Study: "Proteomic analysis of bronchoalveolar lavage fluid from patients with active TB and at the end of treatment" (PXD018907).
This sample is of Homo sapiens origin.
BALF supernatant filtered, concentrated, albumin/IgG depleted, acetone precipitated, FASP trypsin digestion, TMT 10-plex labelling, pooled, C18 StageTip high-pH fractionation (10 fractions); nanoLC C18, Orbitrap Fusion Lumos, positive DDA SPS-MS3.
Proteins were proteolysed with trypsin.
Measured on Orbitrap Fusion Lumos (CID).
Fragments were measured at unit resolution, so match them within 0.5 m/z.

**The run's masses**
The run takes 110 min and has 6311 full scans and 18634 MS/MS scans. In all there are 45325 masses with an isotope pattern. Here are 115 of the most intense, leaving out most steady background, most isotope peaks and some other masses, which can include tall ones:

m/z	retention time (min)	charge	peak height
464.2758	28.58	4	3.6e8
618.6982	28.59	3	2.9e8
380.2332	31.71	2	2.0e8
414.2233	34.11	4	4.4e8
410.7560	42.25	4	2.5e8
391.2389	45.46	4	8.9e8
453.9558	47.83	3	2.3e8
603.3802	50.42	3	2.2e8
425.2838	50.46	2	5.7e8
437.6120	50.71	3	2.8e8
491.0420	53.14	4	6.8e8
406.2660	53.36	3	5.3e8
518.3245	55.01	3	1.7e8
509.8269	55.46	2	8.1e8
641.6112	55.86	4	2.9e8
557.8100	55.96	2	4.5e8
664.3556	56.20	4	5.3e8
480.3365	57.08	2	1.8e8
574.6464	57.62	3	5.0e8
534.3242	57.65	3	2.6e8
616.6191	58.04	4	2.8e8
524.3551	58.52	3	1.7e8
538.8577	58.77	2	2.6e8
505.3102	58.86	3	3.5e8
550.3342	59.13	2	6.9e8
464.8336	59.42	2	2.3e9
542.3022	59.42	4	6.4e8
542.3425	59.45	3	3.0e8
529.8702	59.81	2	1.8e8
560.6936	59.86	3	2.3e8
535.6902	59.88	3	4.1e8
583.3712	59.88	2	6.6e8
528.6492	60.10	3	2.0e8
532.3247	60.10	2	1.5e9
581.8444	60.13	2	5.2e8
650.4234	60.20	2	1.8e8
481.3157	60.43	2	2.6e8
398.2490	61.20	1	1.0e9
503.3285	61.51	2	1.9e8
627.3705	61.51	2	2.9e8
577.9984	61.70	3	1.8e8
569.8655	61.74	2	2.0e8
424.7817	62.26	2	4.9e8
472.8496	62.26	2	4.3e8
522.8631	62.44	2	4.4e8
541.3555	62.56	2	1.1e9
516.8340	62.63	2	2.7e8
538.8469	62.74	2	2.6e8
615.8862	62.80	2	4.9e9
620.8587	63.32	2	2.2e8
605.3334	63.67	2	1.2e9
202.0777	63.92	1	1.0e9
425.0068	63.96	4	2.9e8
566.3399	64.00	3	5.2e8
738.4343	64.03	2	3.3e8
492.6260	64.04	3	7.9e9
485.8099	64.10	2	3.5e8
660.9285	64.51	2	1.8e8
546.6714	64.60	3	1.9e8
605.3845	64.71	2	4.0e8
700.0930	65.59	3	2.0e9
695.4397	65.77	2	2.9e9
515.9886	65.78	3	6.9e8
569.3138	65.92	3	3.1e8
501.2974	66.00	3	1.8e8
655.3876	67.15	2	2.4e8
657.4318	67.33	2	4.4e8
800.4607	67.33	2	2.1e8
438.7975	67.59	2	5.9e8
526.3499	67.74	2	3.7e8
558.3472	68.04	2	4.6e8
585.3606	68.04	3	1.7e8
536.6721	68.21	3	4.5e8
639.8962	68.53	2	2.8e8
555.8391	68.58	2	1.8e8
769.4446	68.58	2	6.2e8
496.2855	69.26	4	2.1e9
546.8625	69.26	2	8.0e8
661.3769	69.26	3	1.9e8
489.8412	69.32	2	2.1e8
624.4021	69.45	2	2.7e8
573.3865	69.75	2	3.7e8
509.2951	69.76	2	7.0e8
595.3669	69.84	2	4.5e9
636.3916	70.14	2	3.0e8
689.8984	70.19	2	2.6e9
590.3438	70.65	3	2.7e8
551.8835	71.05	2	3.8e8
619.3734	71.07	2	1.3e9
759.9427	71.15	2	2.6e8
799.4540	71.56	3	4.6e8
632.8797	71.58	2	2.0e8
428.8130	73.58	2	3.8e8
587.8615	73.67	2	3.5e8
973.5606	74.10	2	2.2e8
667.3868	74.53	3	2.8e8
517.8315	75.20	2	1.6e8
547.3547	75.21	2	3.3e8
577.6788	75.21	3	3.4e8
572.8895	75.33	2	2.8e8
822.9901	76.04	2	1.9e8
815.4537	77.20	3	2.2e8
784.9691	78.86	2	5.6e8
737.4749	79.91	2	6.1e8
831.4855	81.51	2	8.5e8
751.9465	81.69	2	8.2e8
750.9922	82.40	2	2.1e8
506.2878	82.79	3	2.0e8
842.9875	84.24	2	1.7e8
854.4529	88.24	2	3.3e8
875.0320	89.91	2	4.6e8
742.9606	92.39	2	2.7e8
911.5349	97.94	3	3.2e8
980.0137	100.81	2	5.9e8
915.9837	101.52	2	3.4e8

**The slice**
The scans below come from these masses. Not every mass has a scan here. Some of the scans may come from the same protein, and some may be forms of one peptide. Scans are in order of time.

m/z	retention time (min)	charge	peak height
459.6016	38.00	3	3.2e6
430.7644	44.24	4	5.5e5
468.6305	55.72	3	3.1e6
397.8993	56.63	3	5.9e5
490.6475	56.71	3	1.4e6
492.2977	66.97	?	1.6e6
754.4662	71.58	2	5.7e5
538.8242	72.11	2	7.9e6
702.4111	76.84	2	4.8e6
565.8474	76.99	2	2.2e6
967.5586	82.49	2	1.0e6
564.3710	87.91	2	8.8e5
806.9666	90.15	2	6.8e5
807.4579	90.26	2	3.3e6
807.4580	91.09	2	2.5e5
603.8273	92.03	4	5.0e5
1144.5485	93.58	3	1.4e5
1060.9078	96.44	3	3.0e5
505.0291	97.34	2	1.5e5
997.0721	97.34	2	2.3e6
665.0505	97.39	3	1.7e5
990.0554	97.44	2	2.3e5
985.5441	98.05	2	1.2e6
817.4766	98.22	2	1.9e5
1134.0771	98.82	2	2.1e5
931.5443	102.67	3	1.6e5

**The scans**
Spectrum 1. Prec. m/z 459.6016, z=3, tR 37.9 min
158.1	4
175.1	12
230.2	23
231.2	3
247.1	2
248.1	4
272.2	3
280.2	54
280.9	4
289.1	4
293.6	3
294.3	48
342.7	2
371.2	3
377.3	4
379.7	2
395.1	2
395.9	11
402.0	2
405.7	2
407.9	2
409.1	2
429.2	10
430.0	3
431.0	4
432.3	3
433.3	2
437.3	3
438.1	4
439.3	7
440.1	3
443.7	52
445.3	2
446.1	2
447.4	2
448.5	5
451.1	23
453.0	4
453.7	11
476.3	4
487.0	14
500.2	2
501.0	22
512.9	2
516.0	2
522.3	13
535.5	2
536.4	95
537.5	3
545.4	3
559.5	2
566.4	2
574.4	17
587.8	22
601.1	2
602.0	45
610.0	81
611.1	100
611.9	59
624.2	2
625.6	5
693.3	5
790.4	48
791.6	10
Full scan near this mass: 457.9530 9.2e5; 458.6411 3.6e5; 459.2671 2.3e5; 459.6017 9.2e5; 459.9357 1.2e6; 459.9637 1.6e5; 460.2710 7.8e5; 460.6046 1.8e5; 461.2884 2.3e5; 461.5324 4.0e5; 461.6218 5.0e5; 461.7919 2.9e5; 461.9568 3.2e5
First choice: [TMT6plex]-K[TMT6plex]PGC[Carbamidomethyl]VAMR 99%
Peak annotations: 175.1 y1 +R, 377.3 y3 +AM, 476.3 y4 +V, 693.3 y6 +GC[Carbamidomethyl], 790.4 y7 +P, 395.9 y7++, 294.3 b1++ +[TMT6plex]-K[TMT6plex], 451.1 b4++ +PGC[Carbamidomethyl], 501.0 b5++ +V, 536.4 b6++ +A, 602.0 b7++ +M, 559.5 a1, 453.7 parent-H2O+++, 791.6 y7 isotope

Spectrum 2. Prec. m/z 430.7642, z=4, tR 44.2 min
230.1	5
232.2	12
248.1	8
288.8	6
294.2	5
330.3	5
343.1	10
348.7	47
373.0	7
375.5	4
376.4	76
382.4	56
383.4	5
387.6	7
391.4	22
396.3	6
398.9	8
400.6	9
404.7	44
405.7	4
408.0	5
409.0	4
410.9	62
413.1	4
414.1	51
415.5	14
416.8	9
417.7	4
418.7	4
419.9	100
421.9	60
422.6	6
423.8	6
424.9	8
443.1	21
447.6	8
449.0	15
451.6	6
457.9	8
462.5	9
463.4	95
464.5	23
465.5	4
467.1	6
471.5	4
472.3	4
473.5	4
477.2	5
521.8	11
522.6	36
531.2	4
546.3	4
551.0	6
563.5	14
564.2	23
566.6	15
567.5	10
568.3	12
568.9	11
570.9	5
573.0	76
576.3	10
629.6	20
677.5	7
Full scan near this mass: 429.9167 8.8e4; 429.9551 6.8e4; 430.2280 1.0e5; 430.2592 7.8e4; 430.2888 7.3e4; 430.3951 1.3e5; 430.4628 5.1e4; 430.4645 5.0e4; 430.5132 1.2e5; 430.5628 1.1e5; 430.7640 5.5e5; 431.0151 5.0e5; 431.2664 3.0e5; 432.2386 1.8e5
First choice: [TMT6plex]-K[TMT6plex]GHFDTLSK[TMT6plex] 99%
Peak annotations: 376.4 y1 +K[TMT6plex], 463.4 y2 +S, 232.2 y2++, 576.3 y3 +L, 677.5 y4 +T, 391.4 b3++ +[TMT6plex]-K[TMT6plex]GH, 522.6 b5++ +FD, 348.7 b5+++, 573.0 b6++ +T, 629.6 b7++ +L, 419.9 b7+++, 464.5 y2 isotope

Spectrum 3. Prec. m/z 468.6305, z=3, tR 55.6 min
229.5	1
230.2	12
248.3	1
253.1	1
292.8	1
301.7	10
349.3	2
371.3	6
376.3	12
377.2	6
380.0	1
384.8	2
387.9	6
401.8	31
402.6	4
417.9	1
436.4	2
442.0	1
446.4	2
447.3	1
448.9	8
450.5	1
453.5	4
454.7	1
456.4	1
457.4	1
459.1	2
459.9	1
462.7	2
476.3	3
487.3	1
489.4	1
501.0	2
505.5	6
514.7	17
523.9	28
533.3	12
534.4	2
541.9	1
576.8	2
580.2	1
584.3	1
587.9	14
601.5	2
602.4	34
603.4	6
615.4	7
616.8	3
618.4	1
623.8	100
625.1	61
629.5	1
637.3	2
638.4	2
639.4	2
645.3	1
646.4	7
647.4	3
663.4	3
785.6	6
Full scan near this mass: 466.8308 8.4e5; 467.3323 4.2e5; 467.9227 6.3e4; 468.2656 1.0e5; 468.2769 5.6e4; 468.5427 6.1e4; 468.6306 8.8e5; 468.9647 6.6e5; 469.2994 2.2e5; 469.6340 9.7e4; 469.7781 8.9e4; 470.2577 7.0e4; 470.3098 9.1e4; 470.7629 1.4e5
First choice: [TMT6plex]-FVGLRPEK[TMT6plex] 99%
Peak annotations: 376.3 y1 +K[TMT6plex], 602.4 y3 +PE, 301.7 y3++, 476.3 b2 +[TMT6plex]-FV, 533.3 b3 +G, 646.4 b4 +L, 401.8 b5++ +R, 514.7 b7++ or y7++, 534.4 b3 isotope, 603.4 y3 isotope, 647.4 b4 isotope

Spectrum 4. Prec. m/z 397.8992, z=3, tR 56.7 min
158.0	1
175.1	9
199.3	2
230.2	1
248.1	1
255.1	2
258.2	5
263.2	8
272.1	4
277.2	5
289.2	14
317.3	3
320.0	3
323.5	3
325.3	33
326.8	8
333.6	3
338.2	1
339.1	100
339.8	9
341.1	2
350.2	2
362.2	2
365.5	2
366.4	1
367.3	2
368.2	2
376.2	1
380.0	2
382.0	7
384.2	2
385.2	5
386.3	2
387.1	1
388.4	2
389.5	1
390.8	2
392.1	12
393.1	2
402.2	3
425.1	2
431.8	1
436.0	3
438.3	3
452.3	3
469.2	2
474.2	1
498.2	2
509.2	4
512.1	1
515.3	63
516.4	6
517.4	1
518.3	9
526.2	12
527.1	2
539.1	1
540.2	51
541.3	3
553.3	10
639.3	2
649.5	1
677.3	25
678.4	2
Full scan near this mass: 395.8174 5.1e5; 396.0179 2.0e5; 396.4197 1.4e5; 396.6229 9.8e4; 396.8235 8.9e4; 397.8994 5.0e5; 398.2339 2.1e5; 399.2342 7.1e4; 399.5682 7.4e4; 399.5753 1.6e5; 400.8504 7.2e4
First choice: [TMT6plex]-YFHLINR 99%
Peak annotations: 175.1 y1 +R, 289.2 y2 +N, 402.2 y3 +I, 515.3 y4 +L, 258.2 y4++, 326.8 y5++ +H, 540.2 b2 +[TMT6plex]-YF, 677.3 b3 +H, 339.1 b3++, 452.3 b5++ +LI, 272.1 y2-NH3, 385.2 y3-NH3, 392.1 parent-H2O+++, 386.3 y3-NH3 isotope, 516.4 y4 isotope, 541.3 b2 isotope, 678.4 b3 isotope

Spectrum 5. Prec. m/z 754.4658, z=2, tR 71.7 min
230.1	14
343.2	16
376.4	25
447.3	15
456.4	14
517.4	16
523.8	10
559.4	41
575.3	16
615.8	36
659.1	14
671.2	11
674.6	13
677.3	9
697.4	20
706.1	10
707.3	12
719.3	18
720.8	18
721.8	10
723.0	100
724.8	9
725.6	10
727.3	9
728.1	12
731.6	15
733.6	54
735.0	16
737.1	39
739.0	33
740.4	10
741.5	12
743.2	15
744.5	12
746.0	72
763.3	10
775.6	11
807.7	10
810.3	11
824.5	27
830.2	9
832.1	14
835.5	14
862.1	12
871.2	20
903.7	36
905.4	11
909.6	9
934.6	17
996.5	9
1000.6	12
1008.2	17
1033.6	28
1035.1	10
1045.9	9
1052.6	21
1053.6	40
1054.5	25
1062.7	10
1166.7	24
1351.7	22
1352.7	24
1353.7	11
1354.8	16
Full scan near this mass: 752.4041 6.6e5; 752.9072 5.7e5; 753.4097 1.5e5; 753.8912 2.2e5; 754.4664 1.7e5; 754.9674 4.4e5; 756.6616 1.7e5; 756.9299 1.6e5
First choice: [TMT6plex]-LLGSYAVQAK[TMT6plex] 85%
Peak annotations: 376.4 y1 +K[TMT6plex], 447.3 y2 +A, 575.3 y3 +Q, 674.6 y4 +V, 1052.6 y8, 343.2 b1 +[TMT6plex]-L, 456.4 b2 +L, 763.3 b5 +GSY

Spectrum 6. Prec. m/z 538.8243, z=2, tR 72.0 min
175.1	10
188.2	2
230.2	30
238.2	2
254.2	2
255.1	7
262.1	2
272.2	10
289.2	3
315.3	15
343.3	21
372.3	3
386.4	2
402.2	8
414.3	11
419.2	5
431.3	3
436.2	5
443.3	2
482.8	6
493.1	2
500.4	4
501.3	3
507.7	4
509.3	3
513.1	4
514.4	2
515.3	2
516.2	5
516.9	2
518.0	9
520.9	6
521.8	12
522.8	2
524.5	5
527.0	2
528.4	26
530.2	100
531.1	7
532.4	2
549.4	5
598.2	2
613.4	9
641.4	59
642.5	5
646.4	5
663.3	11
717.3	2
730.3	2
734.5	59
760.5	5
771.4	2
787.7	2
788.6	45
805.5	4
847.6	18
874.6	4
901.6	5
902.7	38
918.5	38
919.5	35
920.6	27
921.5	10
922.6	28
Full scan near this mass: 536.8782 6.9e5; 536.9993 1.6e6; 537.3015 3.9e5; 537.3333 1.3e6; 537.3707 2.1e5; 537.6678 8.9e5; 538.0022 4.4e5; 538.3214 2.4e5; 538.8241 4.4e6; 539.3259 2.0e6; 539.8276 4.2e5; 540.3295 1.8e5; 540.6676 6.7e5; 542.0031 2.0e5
First choice: [TMT6plex]-IANLFNR 99%
Peak annotations: 175.1 y1 +R, 289.2 y2 +N, 436.2 y3 +F, 549.4 y4 +L, 663.3 y5 +N, 734.5 y6 +A, 343.3 b1 +[TMT6plex]-I, 414.3 b2 +A, 528.4 b3 +N, 641.4 b4 +L, 788.6 b5 +F, 902.7 b6 +N, 272.2 y2-NH3, 419.2 y3-NH3, 646.4 y5-NH3, 717.3 y6-NH3, 771.4 b5-NH3, 315.3 a1, 386.4 a2, 500.4 a3, 613.4 a4, 760.5 a5, 874.6 a6, 530.2 parent-H2O++, 642.5 b4 isotope

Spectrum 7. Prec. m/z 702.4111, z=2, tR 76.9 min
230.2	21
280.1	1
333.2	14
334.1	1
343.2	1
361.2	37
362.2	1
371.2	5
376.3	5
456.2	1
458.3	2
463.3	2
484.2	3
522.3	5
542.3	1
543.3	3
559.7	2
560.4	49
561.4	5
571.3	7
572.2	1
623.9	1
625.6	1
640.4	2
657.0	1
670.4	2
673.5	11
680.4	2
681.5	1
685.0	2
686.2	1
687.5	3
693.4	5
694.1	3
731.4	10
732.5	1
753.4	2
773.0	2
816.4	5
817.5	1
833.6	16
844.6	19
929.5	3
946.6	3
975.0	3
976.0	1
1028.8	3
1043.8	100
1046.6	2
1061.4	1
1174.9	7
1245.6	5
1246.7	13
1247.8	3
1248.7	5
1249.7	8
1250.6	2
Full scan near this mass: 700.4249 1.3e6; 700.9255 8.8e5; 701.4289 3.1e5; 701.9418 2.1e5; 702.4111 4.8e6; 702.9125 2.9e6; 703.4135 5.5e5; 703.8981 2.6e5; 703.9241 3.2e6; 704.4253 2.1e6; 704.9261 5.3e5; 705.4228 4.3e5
First choice: [TMT6plex]-DLLTGDPSK[TMT6plex] 80%
Peak annotations: 376.3 y1 +K[TMT6plex], 560.4 y3 +PS, 833.6 y6 +TGD, 946.6 y7 +L, 458.3 b2 +[TMT6plex]-DL, 571.3 b3 +L, 844.6 b6 +TGD, 1028.8 b8 +PS, 929.5 y7-NH3, 693.4 parent-H2O++, 561.4 y3 isotope, 572.2 b3 isotope

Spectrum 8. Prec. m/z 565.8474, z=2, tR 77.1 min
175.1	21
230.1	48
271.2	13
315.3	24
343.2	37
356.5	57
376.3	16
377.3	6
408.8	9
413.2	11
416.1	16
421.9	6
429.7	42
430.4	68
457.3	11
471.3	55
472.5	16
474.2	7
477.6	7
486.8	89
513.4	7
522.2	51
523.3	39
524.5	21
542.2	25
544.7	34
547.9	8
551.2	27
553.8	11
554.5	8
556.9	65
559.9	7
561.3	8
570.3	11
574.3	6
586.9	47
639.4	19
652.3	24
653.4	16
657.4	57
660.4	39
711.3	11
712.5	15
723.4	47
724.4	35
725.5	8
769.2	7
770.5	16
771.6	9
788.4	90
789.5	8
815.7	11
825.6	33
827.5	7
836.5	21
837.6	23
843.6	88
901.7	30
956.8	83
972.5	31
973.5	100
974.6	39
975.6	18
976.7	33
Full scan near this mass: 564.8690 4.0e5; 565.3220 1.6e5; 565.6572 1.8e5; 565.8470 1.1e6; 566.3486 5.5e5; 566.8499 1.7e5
First choice: [TMT6plex]-IQVSWLR 99%
Peak annotations: 175.1 y1 +R, 474.2 y3 +WL, 561.3 y4 +S, 660.4 y5 +V, 788.4 y6 +Q, 343.2 b1 +[TMT6plex]-I, 471.3 b2 +Q, 570.3 b3 +V, 657.4 b4 +S, 843.6 b5 +W, 271.2 y2-NH3, 457.3 y3-NH3, 639.4 b4-H2O, 315.3 a1, 556.9 parent-H2O++, 789.5 y6 isotope

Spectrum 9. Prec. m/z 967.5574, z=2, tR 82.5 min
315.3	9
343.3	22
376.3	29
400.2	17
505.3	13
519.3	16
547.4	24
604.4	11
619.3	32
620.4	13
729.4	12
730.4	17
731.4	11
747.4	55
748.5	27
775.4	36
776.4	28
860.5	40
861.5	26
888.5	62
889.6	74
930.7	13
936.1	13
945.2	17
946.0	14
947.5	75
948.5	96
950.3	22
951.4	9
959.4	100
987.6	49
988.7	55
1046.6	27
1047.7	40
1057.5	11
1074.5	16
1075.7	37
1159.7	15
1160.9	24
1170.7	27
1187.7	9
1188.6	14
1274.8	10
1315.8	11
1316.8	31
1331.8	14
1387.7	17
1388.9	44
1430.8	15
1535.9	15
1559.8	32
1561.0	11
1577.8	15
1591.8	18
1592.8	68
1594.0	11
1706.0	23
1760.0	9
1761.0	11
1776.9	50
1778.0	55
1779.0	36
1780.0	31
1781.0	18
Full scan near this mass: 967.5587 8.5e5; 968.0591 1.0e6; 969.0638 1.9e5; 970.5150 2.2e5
First choice: [TMT6plex]-IGFGGNLVSIQNEK[TMT6plex] 99%
Peak annotations: 376.3 y1 +K[TMT6plex], 505.3 y2 +E, 619.3 y3 +N, 747.4 y4 +Q, 860.5 y5 +I, 947.5 y6 +S, 1046.6 y7 +V, 1159.7 y8 +L, 1387.7 y11 +GGN, 1591.8 y13 +GF, 343.3 b1 +[TMT6plex]-I, 400.2 b2 +G, 547.4 b3 +F, 604.4 b4 +G, 775.4 b6 +GN, 888.5 b7 +L, 987.6 b8 +V, 1074.5 b9 +S, 1187.7 b10 +I, 1315.8 b11 +Q, 729.4 y4-H2O, 730.4 y4-NH3, 1057.5 b9-NH3, 1170.7 b10-NH3, 315.3 a1, 519.3 a3, 959.4 parent-NH3++, 620.4 y3 isotope, 748.5 y4 isotope, 861.5 y5 isotope

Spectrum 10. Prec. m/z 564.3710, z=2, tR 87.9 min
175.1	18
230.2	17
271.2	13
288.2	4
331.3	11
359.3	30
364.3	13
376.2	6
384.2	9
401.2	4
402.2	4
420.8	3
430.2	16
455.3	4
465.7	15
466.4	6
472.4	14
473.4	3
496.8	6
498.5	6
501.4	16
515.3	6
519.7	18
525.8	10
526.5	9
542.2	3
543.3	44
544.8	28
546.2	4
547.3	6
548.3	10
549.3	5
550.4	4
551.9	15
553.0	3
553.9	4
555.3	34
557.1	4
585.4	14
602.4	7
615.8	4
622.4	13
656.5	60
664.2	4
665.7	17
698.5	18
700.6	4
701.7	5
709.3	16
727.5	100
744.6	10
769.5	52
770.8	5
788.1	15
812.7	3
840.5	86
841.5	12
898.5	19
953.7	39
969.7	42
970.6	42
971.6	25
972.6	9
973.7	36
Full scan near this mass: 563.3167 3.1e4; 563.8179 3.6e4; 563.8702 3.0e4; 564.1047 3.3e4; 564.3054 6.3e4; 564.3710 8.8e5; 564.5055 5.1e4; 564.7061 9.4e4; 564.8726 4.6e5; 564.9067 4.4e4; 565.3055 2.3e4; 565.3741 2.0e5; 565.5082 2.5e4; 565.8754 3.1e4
First choice: [TMT6plex]-EALIALLR 99%
Peak annotations: 175.1 y1 +R, 288.2 y2 +L, 401.2 y3 +L, 472.4 y4 +A, 585.4 y5 +I, 698.5 y6 +L, 769.5 y7 +A, 359.3 b1 +[TMT6plex]-E, 430.2 b2 +A, 543.3 b3 +L, 656.5 b4 +I, 727.5 b5 +A, 840.5 b6 +L, 953.7 b7 +L, 271.2 y2-NH3, 384.2 y3-NH3, 455.3 y4-NH3, 331.3 a1, 515.3 a3, 555.3 parent-H2O++, 473.4 y4 isotope, 841.5 b6 isotope

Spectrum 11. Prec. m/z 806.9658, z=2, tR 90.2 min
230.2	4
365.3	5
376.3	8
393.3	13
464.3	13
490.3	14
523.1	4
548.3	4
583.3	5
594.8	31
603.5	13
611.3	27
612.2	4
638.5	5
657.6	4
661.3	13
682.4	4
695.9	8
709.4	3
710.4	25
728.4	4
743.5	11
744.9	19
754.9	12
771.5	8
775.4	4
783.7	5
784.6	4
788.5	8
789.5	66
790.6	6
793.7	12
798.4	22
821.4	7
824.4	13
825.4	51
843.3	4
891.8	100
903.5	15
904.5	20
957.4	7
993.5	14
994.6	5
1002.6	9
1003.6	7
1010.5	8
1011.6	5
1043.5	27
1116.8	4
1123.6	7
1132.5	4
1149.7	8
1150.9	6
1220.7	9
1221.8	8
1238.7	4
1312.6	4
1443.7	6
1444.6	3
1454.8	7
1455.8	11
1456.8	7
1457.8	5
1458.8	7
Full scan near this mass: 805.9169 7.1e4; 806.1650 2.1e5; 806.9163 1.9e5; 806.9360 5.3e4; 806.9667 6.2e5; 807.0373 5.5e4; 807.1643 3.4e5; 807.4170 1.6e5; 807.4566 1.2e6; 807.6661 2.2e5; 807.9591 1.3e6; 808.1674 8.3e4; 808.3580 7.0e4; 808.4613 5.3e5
First choice: [TMT6plex]-YAFVNWINK[TMT6plex] 99%
Peak annotations: 376.3 y1 +K[TMT6plex], 490.3 y2 +N, 603.5 y3 +I, 789.5 y4 +W, 903.5 y5 +N, 1002.6 y6 +V, 1149.7 y7 +F, 1220.7 y8 +A, 393.3 b1 +[TMT6plex]-Y, 464.3 b2 +A, 611.3 b3 +F, 710.4 b4 +V, 824.4 b5 +N, 1010.5 b6 +W, 1123.6 b7 +I, 771.5 y4-H2O, 993.5 b6-NH3, 365.3 a1, 583.3 a3, 682.4 a4, 612.2 b3 isotope, 790.6 y4 isotope, 994.6 b6-NH3 isotope, 1003.6 y6 isotope, 1011.6 b6 isotope, 1150.9 y7 isotope, 1221.8 y8 isotope

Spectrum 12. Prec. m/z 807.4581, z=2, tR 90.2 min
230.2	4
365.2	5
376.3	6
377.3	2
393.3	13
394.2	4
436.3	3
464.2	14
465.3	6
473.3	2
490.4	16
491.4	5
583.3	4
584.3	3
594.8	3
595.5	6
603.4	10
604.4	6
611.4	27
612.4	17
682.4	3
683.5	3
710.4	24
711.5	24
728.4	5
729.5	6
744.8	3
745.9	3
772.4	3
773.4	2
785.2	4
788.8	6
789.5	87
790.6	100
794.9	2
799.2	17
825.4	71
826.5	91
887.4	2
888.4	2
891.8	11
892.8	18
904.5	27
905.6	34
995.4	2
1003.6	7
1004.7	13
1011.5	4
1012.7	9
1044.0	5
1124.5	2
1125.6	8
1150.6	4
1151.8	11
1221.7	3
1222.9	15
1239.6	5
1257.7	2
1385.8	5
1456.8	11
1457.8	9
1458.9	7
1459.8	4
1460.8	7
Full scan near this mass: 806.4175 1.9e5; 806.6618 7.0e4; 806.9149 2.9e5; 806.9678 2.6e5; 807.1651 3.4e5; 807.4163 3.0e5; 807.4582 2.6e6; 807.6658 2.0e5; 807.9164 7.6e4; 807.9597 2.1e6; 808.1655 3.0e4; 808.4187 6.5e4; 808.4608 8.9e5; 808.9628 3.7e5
Compared with scan 11, the neutral mass is about 0.98 Da heavier. Recurring here: that scan's b1, b2, b3, b4, y1, y2, y3 and y4.
First choice: [TMT6plex]-YAFVN[Deamidated]WINK[TMT6plex] 99%
Peak annotations: 376.3 y1 +K[TMT6plex], 490.4 y2 +N, 603.4 y3 +I, 789.5 y4 +W, 904.5 y5 +N[Deamidated], 1003.6 y6 +V, 1150.6 y7 +F, 393.3 b1 +[TMT6plex]-Y, 464.2 b2 +A, 611.4 b3 +F, 710.4 b4 +V, 825.4 b5 +N[Deamidated], 1011.5 b6 +W, 1124.5 b7 +I, 473.3 y2-NH3, 772.4 y4-NH3, 887.4 y5-NH3, 365.2 a1, 436.3 a2, 583.3 a3, 682.4 a4, 394.2 b1 isotope, 491.4 y2 isotope

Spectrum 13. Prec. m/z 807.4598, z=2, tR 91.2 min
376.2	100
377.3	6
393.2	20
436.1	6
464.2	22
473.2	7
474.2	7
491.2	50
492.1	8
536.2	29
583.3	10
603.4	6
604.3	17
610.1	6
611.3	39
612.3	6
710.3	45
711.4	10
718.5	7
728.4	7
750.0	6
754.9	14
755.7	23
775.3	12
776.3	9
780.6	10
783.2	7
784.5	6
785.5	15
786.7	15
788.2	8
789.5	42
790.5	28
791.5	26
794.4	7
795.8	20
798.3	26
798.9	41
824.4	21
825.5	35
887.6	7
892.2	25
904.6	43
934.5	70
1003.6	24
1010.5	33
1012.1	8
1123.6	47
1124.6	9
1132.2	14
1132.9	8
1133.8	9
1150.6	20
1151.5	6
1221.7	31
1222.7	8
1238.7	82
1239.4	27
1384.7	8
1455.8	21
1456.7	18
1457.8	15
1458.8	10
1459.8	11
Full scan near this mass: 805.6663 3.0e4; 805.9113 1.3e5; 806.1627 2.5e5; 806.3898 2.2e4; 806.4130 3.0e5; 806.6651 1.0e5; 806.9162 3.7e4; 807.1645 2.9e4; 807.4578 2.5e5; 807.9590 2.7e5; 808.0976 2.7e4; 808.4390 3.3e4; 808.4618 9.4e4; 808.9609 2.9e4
Same precursor as scan 12. A modification may sit on another residue here, which would move the fragments between the two sites. Shared peaks include that scan's b1, b2, b3, b4, y1, y5, y6 and y7.
First choice: [TMT6plex]-YAFVNWIN[Deamidated]K[TMT6plex] 99%
Peak annotations: 376.2 y1 +K[TMT6plex], 491.2 y2 +N[Deamidated], 604.3 y3 +I, 904.6 y5 +NW, 1003.6 y6 +V, 1150.6 y7 +F, 1221.7 y8 +A, 393.2 b1 +[TMT6plex]-Y, 464.2 b2 +A, 611.3 b3 +F, 710.3 b4 +V, 824.4 b5 +N, 1010.5 b6 +W, 1123.6 b7 +I, 1238.7 b8 +N[Deamidated], 473.2 y2-H2O, 474.2 y2-NH3, 436.1 a2, 583.3 a3, 798.9 parent-H2O++, 377.3 y1 isotope, 492.1 y2 isotope, 612.3 b3 isotope, 711.4 b4 isotope, 1124.6 b7 isotope, 1151.5 y7 isotope, 1222.7 y8 isotope

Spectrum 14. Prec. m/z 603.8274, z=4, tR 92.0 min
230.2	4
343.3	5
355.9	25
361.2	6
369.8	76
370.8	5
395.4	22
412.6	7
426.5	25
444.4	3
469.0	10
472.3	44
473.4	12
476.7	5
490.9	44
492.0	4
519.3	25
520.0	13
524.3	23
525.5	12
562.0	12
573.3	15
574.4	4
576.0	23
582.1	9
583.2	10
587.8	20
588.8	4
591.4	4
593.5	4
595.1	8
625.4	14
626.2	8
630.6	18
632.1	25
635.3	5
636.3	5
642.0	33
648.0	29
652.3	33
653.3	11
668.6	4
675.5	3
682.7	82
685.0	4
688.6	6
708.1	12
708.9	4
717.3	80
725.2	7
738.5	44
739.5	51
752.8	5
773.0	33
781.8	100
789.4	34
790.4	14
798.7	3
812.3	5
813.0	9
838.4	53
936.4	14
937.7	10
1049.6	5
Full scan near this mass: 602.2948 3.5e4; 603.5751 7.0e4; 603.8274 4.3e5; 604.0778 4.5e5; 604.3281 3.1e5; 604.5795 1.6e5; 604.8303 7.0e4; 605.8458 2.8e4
First choice: [TMT6plex]-LEEHLEGIVNIFHQYSVR 99%
Peak annotations: 361.2 y3 +SVR, 524.3 y4 +Y, 652.3 y5 +Q, 789.4 y6 +H, 395.4 y6++, 936.4 y7 +F, 469.0 y7++, 1049.6 y8 +I, 632.1 y10++ +VN, 688.6 y11++ +I, 717.3 y12++ +G, 781.8 y13++ +E, 838.4 y14++ +L, 648.0 y16+++ +EH, 343.3 b1 +[TMT6plex]-L, 472.3 b2 +E, 738.5 b4 +EH, 369.8 b4++, 426.5 b5++ +L, 490.9 b6++ +E, 519.3 b7++ +G, 576.0 b8++ +I, 625.4 b9++ +V, 682.7 b10++ +N, 587.8 b13+++ +IFH, 630.6 b14+++ +Q, 635.3 y5-NH3, 444.4 a2, 573.3 a3 or y9-H2O++, 473.4 b2 isotope, 653.3 y5 isotope, 790.4 y6 isotope

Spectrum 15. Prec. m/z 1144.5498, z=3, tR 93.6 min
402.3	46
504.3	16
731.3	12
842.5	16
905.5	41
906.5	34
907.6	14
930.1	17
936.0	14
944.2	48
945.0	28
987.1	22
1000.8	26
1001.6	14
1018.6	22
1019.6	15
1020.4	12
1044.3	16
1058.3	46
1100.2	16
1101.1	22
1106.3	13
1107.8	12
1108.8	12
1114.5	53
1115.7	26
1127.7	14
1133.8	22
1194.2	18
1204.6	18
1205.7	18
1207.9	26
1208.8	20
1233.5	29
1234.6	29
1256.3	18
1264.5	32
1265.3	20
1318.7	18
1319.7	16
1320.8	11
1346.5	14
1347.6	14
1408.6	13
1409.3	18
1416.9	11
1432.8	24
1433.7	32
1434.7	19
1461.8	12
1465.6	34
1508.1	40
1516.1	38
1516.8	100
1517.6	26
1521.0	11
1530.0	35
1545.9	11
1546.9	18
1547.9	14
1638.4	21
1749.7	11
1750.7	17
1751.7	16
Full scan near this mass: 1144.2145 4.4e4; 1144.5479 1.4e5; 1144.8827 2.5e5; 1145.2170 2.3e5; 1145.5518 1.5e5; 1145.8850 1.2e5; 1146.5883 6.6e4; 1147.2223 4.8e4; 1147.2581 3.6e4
First choice: [TMT6plex]-GDPTMSWNDINC[Carbamidomethyl]EHLNNWIC[Carbamidomethyl]QIQK[TMT6plex] 99%
Peak annotations: 504.3 y2 +QK[TMT6plex], 905.5 y5 +C[Carbamidomethyl]QI, 1018.6 y6 +I, 1204.6 y7 +W, 1432.8 y9 +NN, 1545.9 y10 +L, 1100.2 y15++, 1416.9 y20++, 1516.1 y22++ +PT, 402.3 b2 +[TMT6plex]-GD, 731.3 b5 +PTM, 1233.5 b9, 1346.5 b10 +I, 1749.7 b13 +NC[Carbamidomethyl]E, 944.2 b14++ +H, 1000.8 b15++ +L, 1114.5 b17++ +NN, 1207.9 b18++ +W, 1264.5 b19++ +I, 1205.7 y17-H2O++, 1318.7 y8 or a10, 1019.6 y6 isotope, 1347.6 b10 isotope

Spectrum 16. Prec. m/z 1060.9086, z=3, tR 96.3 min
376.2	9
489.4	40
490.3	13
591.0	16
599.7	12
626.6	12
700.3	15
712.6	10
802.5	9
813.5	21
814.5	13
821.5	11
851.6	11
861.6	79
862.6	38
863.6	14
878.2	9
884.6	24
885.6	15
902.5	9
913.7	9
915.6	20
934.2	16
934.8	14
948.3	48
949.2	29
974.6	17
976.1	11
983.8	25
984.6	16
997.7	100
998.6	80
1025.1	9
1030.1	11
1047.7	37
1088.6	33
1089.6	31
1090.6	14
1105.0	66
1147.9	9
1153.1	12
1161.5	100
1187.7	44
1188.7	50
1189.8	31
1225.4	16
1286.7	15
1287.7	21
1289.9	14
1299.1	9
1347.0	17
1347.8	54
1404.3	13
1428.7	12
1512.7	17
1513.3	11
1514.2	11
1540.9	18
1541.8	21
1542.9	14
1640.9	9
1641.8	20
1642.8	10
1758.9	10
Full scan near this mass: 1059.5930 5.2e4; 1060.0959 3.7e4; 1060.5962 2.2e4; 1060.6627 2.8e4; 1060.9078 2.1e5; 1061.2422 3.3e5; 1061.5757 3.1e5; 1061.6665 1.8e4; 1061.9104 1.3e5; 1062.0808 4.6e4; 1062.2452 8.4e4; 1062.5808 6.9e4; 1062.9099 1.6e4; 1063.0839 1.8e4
First choice: [TMT6plex]-ENLNLALNSASAIGC[Carbamidomethyl]HVVNIGAEDLK[TMT6plex] 99%
Peak annotations: 376.2 y1 +K[TMT6plex], 489.4 y2 +L, 861.6 y6, 974.6 y7 +I, 1088.6 y8 +N, 1187.7 y9 +V, 1286.7 y10 +V, 712.6 y11++ +H, 1640.9 y13 +GC[Carbamidomethyl], 700.3 b4, 813.5 b5 +L, 884.6 b6 +A, 1540.9 b13, 948.3 b16++ +GC[Carbamidomethyl]H, 997.7 b17++ +V, 1347.0 b24++, 490.3 y2 isotope, 814.5 b5 isotope, 862.6 y6 isotope, 885.6 b6 isotope

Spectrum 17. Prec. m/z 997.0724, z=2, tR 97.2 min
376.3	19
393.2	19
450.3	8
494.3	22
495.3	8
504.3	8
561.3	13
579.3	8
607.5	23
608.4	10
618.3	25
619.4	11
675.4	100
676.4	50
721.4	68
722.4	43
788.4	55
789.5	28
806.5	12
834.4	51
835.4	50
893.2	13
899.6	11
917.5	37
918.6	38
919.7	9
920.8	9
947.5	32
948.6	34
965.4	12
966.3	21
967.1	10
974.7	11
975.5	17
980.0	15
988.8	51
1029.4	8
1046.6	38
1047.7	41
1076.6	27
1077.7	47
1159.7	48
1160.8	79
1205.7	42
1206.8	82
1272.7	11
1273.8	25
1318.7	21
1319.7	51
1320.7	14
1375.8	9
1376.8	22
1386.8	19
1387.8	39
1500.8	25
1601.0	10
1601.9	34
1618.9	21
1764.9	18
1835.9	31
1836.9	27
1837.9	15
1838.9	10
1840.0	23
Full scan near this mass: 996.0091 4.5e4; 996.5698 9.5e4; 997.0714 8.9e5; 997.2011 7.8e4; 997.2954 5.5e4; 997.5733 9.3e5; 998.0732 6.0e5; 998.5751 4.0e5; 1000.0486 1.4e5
First choice: [TMT6plex]-YTLNILEEIGGGQK[TMT6plex] 99%
Peak annotations: 376.3 y1 +K[TMT6plex], 504.3 y2 +Q, 561.3 y3 +G, 618.3 y4 +G, 675.4 y5 +G, 788.4 y6 +I, 917.5 y7 +E, 1046.6 y8 +E, 1159.7 y9 +L, 1272.7 y10 +I, 1386.8 y11 +N, 1601.0 y13 +TL, 393.2 b1 +[TMT6plex]-Y, 494.3 b2 +T, 607.5 b3 +L, 721.4 b4 +N, 834.4 b5 +I, 947.5 b6 +L, 1076.6 b7 +E, 1205.7 b8 +E, 1318.7 b9 +I, 1375.8 b10 +G, 899.6 y7-H2O, 450.3 y7-H2O++, 1029.4 y8-NH3, 579.3 a3, 806.5 a5, 495.3 b2 isotope, 608.4 b3 isotope, 619.4 y4 isotope, 676.4 y5 isotope, 789.5 y6 isotope

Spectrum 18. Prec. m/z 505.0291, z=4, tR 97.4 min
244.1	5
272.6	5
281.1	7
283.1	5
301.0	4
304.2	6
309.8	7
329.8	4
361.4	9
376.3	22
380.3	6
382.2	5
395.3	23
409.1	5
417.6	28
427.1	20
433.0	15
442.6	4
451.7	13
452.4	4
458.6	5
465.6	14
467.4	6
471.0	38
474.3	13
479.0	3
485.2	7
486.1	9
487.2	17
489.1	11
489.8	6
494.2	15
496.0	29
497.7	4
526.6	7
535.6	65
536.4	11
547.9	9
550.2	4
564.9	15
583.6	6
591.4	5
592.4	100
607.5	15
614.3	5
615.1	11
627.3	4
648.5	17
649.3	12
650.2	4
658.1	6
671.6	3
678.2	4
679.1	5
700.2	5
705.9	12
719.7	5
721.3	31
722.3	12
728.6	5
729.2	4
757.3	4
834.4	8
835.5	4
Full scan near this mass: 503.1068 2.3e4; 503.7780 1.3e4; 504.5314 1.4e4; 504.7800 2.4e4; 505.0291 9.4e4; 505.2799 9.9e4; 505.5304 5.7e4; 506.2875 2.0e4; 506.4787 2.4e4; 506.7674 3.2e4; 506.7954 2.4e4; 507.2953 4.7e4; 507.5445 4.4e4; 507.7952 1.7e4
Relative to scan 17, the neutral mass is about 23.96 Da heavier. The peaks in common include scan 17's b2, b3, b4, b5 and y1.
First choice: [TMT6plex]-YTLNILEEIGGGQK[TMT6plex] with an aluminium ion in place of three protons (+23.958 Da); the site is not settled 90%
Peak annotations: 376.3 y1 +K[TMT6plex], 471.0 y7++, 535.6 y8++ +E, 592.4 y9++ +L, 705.9 y11++ +NI, 494.2 b2 +[TMT6plex]-YT, 607.5 b3 +L, 721.3 b4 +N, 834.4 b5 +I, 615.1 b8++ +LEE[Cation:Al], 487.2 y2-NH3, 722.3 b4 isotope, 835.5 b5 isotope

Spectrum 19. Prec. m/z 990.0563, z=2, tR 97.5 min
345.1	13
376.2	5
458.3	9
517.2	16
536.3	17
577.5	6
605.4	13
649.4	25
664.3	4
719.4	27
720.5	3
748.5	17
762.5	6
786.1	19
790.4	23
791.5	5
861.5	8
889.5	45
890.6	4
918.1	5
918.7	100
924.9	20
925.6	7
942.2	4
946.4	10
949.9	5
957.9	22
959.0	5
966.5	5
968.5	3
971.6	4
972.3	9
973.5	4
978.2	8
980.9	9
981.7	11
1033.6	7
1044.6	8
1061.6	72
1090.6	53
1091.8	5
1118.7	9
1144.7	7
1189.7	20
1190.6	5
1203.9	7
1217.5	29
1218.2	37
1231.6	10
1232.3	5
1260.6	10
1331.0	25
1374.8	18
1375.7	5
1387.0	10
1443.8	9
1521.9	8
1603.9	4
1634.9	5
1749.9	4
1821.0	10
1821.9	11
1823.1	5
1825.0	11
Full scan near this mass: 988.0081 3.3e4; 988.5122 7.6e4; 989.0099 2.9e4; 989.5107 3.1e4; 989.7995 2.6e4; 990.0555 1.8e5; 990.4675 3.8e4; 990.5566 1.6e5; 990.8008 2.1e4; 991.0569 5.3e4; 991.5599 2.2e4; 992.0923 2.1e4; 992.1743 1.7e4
First choice: [TMT6plex]-DLFNAVGDGIVLC[Carbamidomethyl]K[TMT6plex] 99%
Peak annotations: 376.2 y1 +K[TMT6plex], 536.3 y2 +C[Carbamidomethyl], 649.4 y3 +L, 748.5 y4 +V, 861.5 y5 +I, 918.7 y6 +G, 1033.6 y7 +D, 517.2 y7++, 1090.6 y8 +G, 1189.7 y9 +V, 1260.6 y10 +A, 1374.8 y11 +N, 1521.9 y12 +F, 1634.9 y13 +L, 345.1 b1 +[TMT6plex]-D, 458.3 b2 +L, 605.4 b3 +F, 719.4 b4 +N, 790.4 b5 +A, 889.5 b6 +V, 946.4 b7 +G, 1061.6 b8 +D, 1118.7 b9 +G, 1231.6 b10 +I, 1443.8 b12 +VL, 1603.9 b13 +C[Carbamidomethyl], 1044.6 b8-NH3, 577.5 a3, 762.5 a5, 980.9 parent-H2O++, 720.5 b4 isotope, 791.5 b5 isotope, 890.6 b6 isotope, 1190.6 y9 isotope, 1375.7 y11 isotope

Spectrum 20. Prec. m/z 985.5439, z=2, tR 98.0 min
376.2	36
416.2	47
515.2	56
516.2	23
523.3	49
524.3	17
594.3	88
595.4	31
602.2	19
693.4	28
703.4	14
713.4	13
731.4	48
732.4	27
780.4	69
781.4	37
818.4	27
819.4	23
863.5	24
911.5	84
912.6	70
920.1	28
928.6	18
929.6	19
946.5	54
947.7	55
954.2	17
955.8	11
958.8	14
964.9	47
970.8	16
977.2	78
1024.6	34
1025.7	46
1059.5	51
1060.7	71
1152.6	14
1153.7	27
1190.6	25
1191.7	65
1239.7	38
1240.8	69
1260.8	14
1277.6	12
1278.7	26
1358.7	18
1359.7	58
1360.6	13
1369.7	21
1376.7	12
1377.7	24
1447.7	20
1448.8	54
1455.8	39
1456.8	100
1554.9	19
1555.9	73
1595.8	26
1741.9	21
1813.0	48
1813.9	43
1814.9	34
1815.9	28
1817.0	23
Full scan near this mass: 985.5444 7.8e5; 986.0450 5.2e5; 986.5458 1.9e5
First choice: [TMT6plex]-WVSESQIMSVAFK[TMT6plex] 99%
Peak annotations: 376.2 y1 +K[TMT6plex], 523.3 y2 +F, 594.3 y3 +A, 693.4 y4 +V, 780.4 y5 +S, 911.5 y6 +M, 1024.6 y7 +I, 1152.6 y8 +Q, 1239.7 y9 +S, 1455.8 y11 +SE, 1554.9 y12 +V, 416.2 b1 +[TMT6plex]-W, 515.2 b2 +V, 602.2 b3 +S, 731.4 b4 +E, 818.4 b5 +S, 946.5 b6 +Q, 1059.5 b7 +I, 1190.6 b8 +M, 1277.6 b9 +S, 1376.7 b10 +V, 1447.7 b11 +A, 713.4 b4-H2O, 1358.7 b10-H2O, 1359.7 b10-NH3, 703.4 a4, 516.2 b2 isotope, 524.3 y2 isotope, 595.4 y3 isotope, 732.4 b4 isotope, 781.4 y5 isotope, 1360.6 b10-NH3 isotope

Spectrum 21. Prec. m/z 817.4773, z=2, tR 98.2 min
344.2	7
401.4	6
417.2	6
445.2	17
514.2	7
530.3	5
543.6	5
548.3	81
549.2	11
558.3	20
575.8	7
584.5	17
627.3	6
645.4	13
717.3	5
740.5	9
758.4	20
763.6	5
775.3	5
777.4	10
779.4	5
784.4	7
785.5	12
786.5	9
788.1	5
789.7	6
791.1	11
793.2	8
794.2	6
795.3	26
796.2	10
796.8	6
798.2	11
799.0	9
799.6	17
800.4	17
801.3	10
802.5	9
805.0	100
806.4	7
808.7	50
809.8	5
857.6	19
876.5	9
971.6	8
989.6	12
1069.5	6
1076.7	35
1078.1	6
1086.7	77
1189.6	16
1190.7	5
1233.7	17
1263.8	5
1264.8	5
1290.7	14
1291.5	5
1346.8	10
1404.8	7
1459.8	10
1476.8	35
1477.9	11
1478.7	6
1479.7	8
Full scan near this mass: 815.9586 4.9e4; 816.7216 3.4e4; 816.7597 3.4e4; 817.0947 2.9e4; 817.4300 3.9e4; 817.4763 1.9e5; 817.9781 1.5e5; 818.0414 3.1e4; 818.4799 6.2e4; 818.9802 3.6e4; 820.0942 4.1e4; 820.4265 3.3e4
First choice: [TMT6plex]-NTLSLVNDFIIR 99%
Peak annotations: 401.4 y3 +IIR, 548.3 y4 +F, 777.4 y6 +ND, 876.5 y7 +V, 989.6 y8 +L, 1076.7 y9 +S, 1189.6 y10 +L, 1290.7 y11 +T, 344.2 b1 +[TMT6plex]-N, 445.2 b2 +T, 558.3 b3 +L, 645.4 b4 +S, 758.4 b5 +L, 857.6 b6 +V, 971.6 b7 +N, 1086.7 b8 +D, 1233.7 b9 +F, 1346.8 b10 +I, 1459.8 b11 +I, 627.3 b4-H2O, 740.5 b5-H2O, 1069.5 b8-NH3, 417.2 a2, 808.7 parent-H2O++, 549.2 y4 isotope, 1190.7 y10 isotope

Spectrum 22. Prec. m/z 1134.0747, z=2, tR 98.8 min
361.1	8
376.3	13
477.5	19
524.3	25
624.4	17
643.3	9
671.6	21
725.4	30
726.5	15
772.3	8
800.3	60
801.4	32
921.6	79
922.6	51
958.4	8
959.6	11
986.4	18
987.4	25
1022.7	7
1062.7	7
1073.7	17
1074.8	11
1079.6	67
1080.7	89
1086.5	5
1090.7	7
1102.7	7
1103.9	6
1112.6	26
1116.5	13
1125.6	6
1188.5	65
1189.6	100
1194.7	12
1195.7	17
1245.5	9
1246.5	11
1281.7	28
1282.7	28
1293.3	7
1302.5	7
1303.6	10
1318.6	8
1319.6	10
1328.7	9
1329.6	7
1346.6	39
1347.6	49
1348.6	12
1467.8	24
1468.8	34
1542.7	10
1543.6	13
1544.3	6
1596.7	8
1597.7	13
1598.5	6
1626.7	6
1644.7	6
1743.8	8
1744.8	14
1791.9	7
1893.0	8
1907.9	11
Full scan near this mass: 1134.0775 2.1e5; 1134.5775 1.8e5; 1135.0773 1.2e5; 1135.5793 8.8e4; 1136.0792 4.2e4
First choice: [TMT6plex]-MYFEWSDGTPVTFTK[TMT6plex] 99%
Peak annotations: 376.3 y1 +K[TMT6plex], 477.5 y2 +T, 624.4 y3 +F, 725.4 y4 +T, 921.6 y6 +PV, 1022.7 y7 +T, 1079.6 y8 +G, 1194.7 y9 +D, 1281.7 y10 +S, 1467.8 y11 +W, 1596.7 y12 +E, 1743.8 y13 +F, 361.1 b1 +[TMT6plex]-M, 524.3 b2 +Y, 800.3 b4 +FE, 986.4 b5 +W, 1073.7 b6 +S, 1188.5 b7 +D, 1245.5 b8 +G, 1346.6 b9 +T, 1542.7 b11 +PV, 1062.7 y8-NH3, 1328.7 b9-H2O, 1626.7 b12-NH3, 643.3 a3, 772.3 a4, 958.4 a5, 1318.6 a9, 726.5 y4 isotope, 801.4 b4 isotope, 922.6 y6 isotope, 1074.8 b6 isotope, 1282.7 y10 isotope

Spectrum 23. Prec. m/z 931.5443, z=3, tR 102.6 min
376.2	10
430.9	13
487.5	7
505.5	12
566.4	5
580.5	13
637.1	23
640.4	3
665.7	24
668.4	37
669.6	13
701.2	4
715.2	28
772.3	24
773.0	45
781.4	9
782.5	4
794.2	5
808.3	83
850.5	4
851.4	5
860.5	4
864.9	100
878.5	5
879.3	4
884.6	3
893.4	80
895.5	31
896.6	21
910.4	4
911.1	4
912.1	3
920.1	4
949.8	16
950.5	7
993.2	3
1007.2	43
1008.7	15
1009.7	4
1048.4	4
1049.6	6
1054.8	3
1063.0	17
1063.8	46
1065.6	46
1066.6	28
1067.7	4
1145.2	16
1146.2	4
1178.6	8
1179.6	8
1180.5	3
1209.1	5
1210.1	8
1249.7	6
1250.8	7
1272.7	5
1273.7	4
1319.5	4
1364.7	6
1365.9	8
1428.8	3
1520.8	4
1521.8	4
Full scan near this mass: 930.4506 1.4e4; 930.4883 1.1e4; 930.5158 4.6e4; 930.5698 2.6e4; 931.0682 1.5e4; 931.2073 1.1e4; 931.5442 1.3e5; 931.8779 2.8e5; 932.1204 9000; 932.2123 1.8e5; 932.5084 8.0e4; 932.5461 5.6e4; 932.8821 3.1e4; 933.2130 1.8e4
First choice: [TMT6plex]-K[TMT6plex]GTDLWLGVDALGLNIYEK[TMT6plex] 99%
Peak annotations: 376.2 y1 +K[TMT6plex], 668.4 y3 +YE, 781.4 y4 +I, 895.5 y5 +N, 1008.7 y6 +L, 1065.6 y7 +G, 1178.6 y8 +L, 1249.7 y9 +A, 1364.7 y10 +D, 1520.8 y12 +GV, 910.4 y14++ +WL, 860.5 b4, 430.9 b4++, 580.5 b6++ +LW, 1272.7 b7 +L, 637.1 b7++, 665.7 b8++ +G, 1428.8 b9 +V, 715.2 b9++, 772.3 b10++ +D, 808.3 b11++ +A, 864.9 b12++ +L, 893.4 b13++ +G, 949.8 b14++ +L, 1063.0 b16++ +NI, 1209.1 b18++ +YE, 878.5 y5-NH3, 782.5 y4 isotope, 896.6 y5 isotope, 1009.7 y6 isotope, 1066.6 y7 isotope, 1273.7 b7 isotope, 1521.8 y12 isotope

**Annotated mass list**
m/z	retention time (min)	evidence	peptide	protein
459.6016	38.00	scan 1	[TMT6plex]-K[TMT6plex]PGC[Carbamidomethyl]VAMR	MRC1
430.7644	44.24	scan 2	[TMT6plex]-K[TMT6plex]GHFDTLSK[TMT6plex]	S100A12
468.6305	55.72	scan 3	[TMT6plex]-FVGLRPEK[TMT6plex]	MRC1
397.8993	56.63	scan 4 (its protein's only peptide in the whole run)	[TMT6plex]-YFHLINR	DBH (rests on one peptide)
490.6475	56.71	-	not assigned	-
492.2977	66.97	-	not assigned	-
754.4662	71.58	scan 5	[TMT6plex]-LLGSYAVQAK[TMT6plex]	EZR
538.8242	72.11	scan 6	[TMT6plex]-IANLFNR	LCP1
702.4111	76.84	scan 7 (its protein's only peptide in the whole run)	[TMT6plex]-DLLTGDPSK[TMT6plex] (uncertain)	ABCA12, if the peptide is right (rests on one peptide)
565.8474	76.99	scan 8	[TMT6plex]-IQVSWLR	IGHM
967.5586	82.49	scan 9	[TMT6plex]-IGFGGNLVSIQNEK[TMT6plex]	MRC1
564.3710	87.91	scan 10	[TMT6plex]-EALIALLR	LCP1
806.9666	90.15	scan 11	[TMT6plex]-YAFVNWINK[TMT6plex]	LCP1 (or a close relative)
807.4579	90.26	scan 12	[TMT6plex]-YAFVN[Deamidated]WINK[TMT6plex]	LCP1 (or a close relative)
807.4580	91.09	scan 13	[TMT6plex]-YAFVNWIN[Deamidated]K[TMT6plex]	LCP1 (or a close relative)
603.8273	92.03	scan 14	[TMT6plex]-LEEHLEGIVNIFHQYSVR	S100A12
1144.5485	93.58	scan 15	[TMT6plex]-GDPTMSWNDINC[Carbamidomethyl]EHLNNWIC[Carbamidomethyl]QIQK[TMT6plex]	MRC1
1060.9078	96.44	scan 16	[TMT6plex]-ENLNLALNSASAIGC[Carbamidomethyl]HVVNIGAEDLK[TMT6plex]	LCP1
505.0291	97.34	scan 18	[TMT6plex]-YTLNILEEIGGGQK[TMT6plex], carrying an aluminium ion in place of three protons (+23.958 Da) at an undetermined site	LCP1
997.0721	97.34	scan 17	[TMT6plex]-YTLNILEEIGGGQK[TMT6plex]	LCP1
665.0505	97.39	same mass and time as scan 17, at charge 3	[TMT6plex]-YTLNILEEIGGGQK[TMT6plex]	LCP1
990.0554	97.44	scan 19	[TMT6plex]-DLFNAVGDGIVLC[Carbamidomethyl]K[TMT6plex]	LCP1
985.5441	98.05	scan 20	[TMT6plex]-WVSESQIMSVAFK[TMT6plex]	MRC1
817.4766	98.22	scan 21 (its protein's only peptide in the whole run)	[TMT6plex]-NTLSLVNDFIIR	GP2 (rests on one peptide)
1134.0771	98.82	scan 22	[TMT6plex]-MYFEWSDGTPVTFTK[TMT6plex]	MRC1
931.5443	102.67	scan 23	[TMT6plex]-K[TMT6plex]GTDLWLGVDALGLNIYEK[TMT6plex]	EZR

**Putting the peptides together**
- Scans 1, 3, 9, 15, 20 and 22: 6 peptides of Macrophage mannose receptor 1 (MRC1, P22897). These scans cover residues 60-72, 433-447, 554-561, 597-604, 758-781 and 978-991 of its 1456 residues.
- Scans 2 and 14: 2 peptides of Protein S100-A12 (S100A12, P80511). These scans cover residues 4-30 of its 92 residues.
- Scans 5 and 23: 2 peptides of Ezrin (EZR, P15311). These scans cover residues 124-133 and 212-230 of its 586 residues.
- Scans 6, 10, 11, 12, 13, 16, 17, 18 and 19: 6 peptides of Plastin-2 (LCP1, P13796). These scans cover residues 124-132, 152-165, 192-217, 246-253, 367-373 and 502-515 of its 627 residues. 1 of the peptides could also come from a close relative.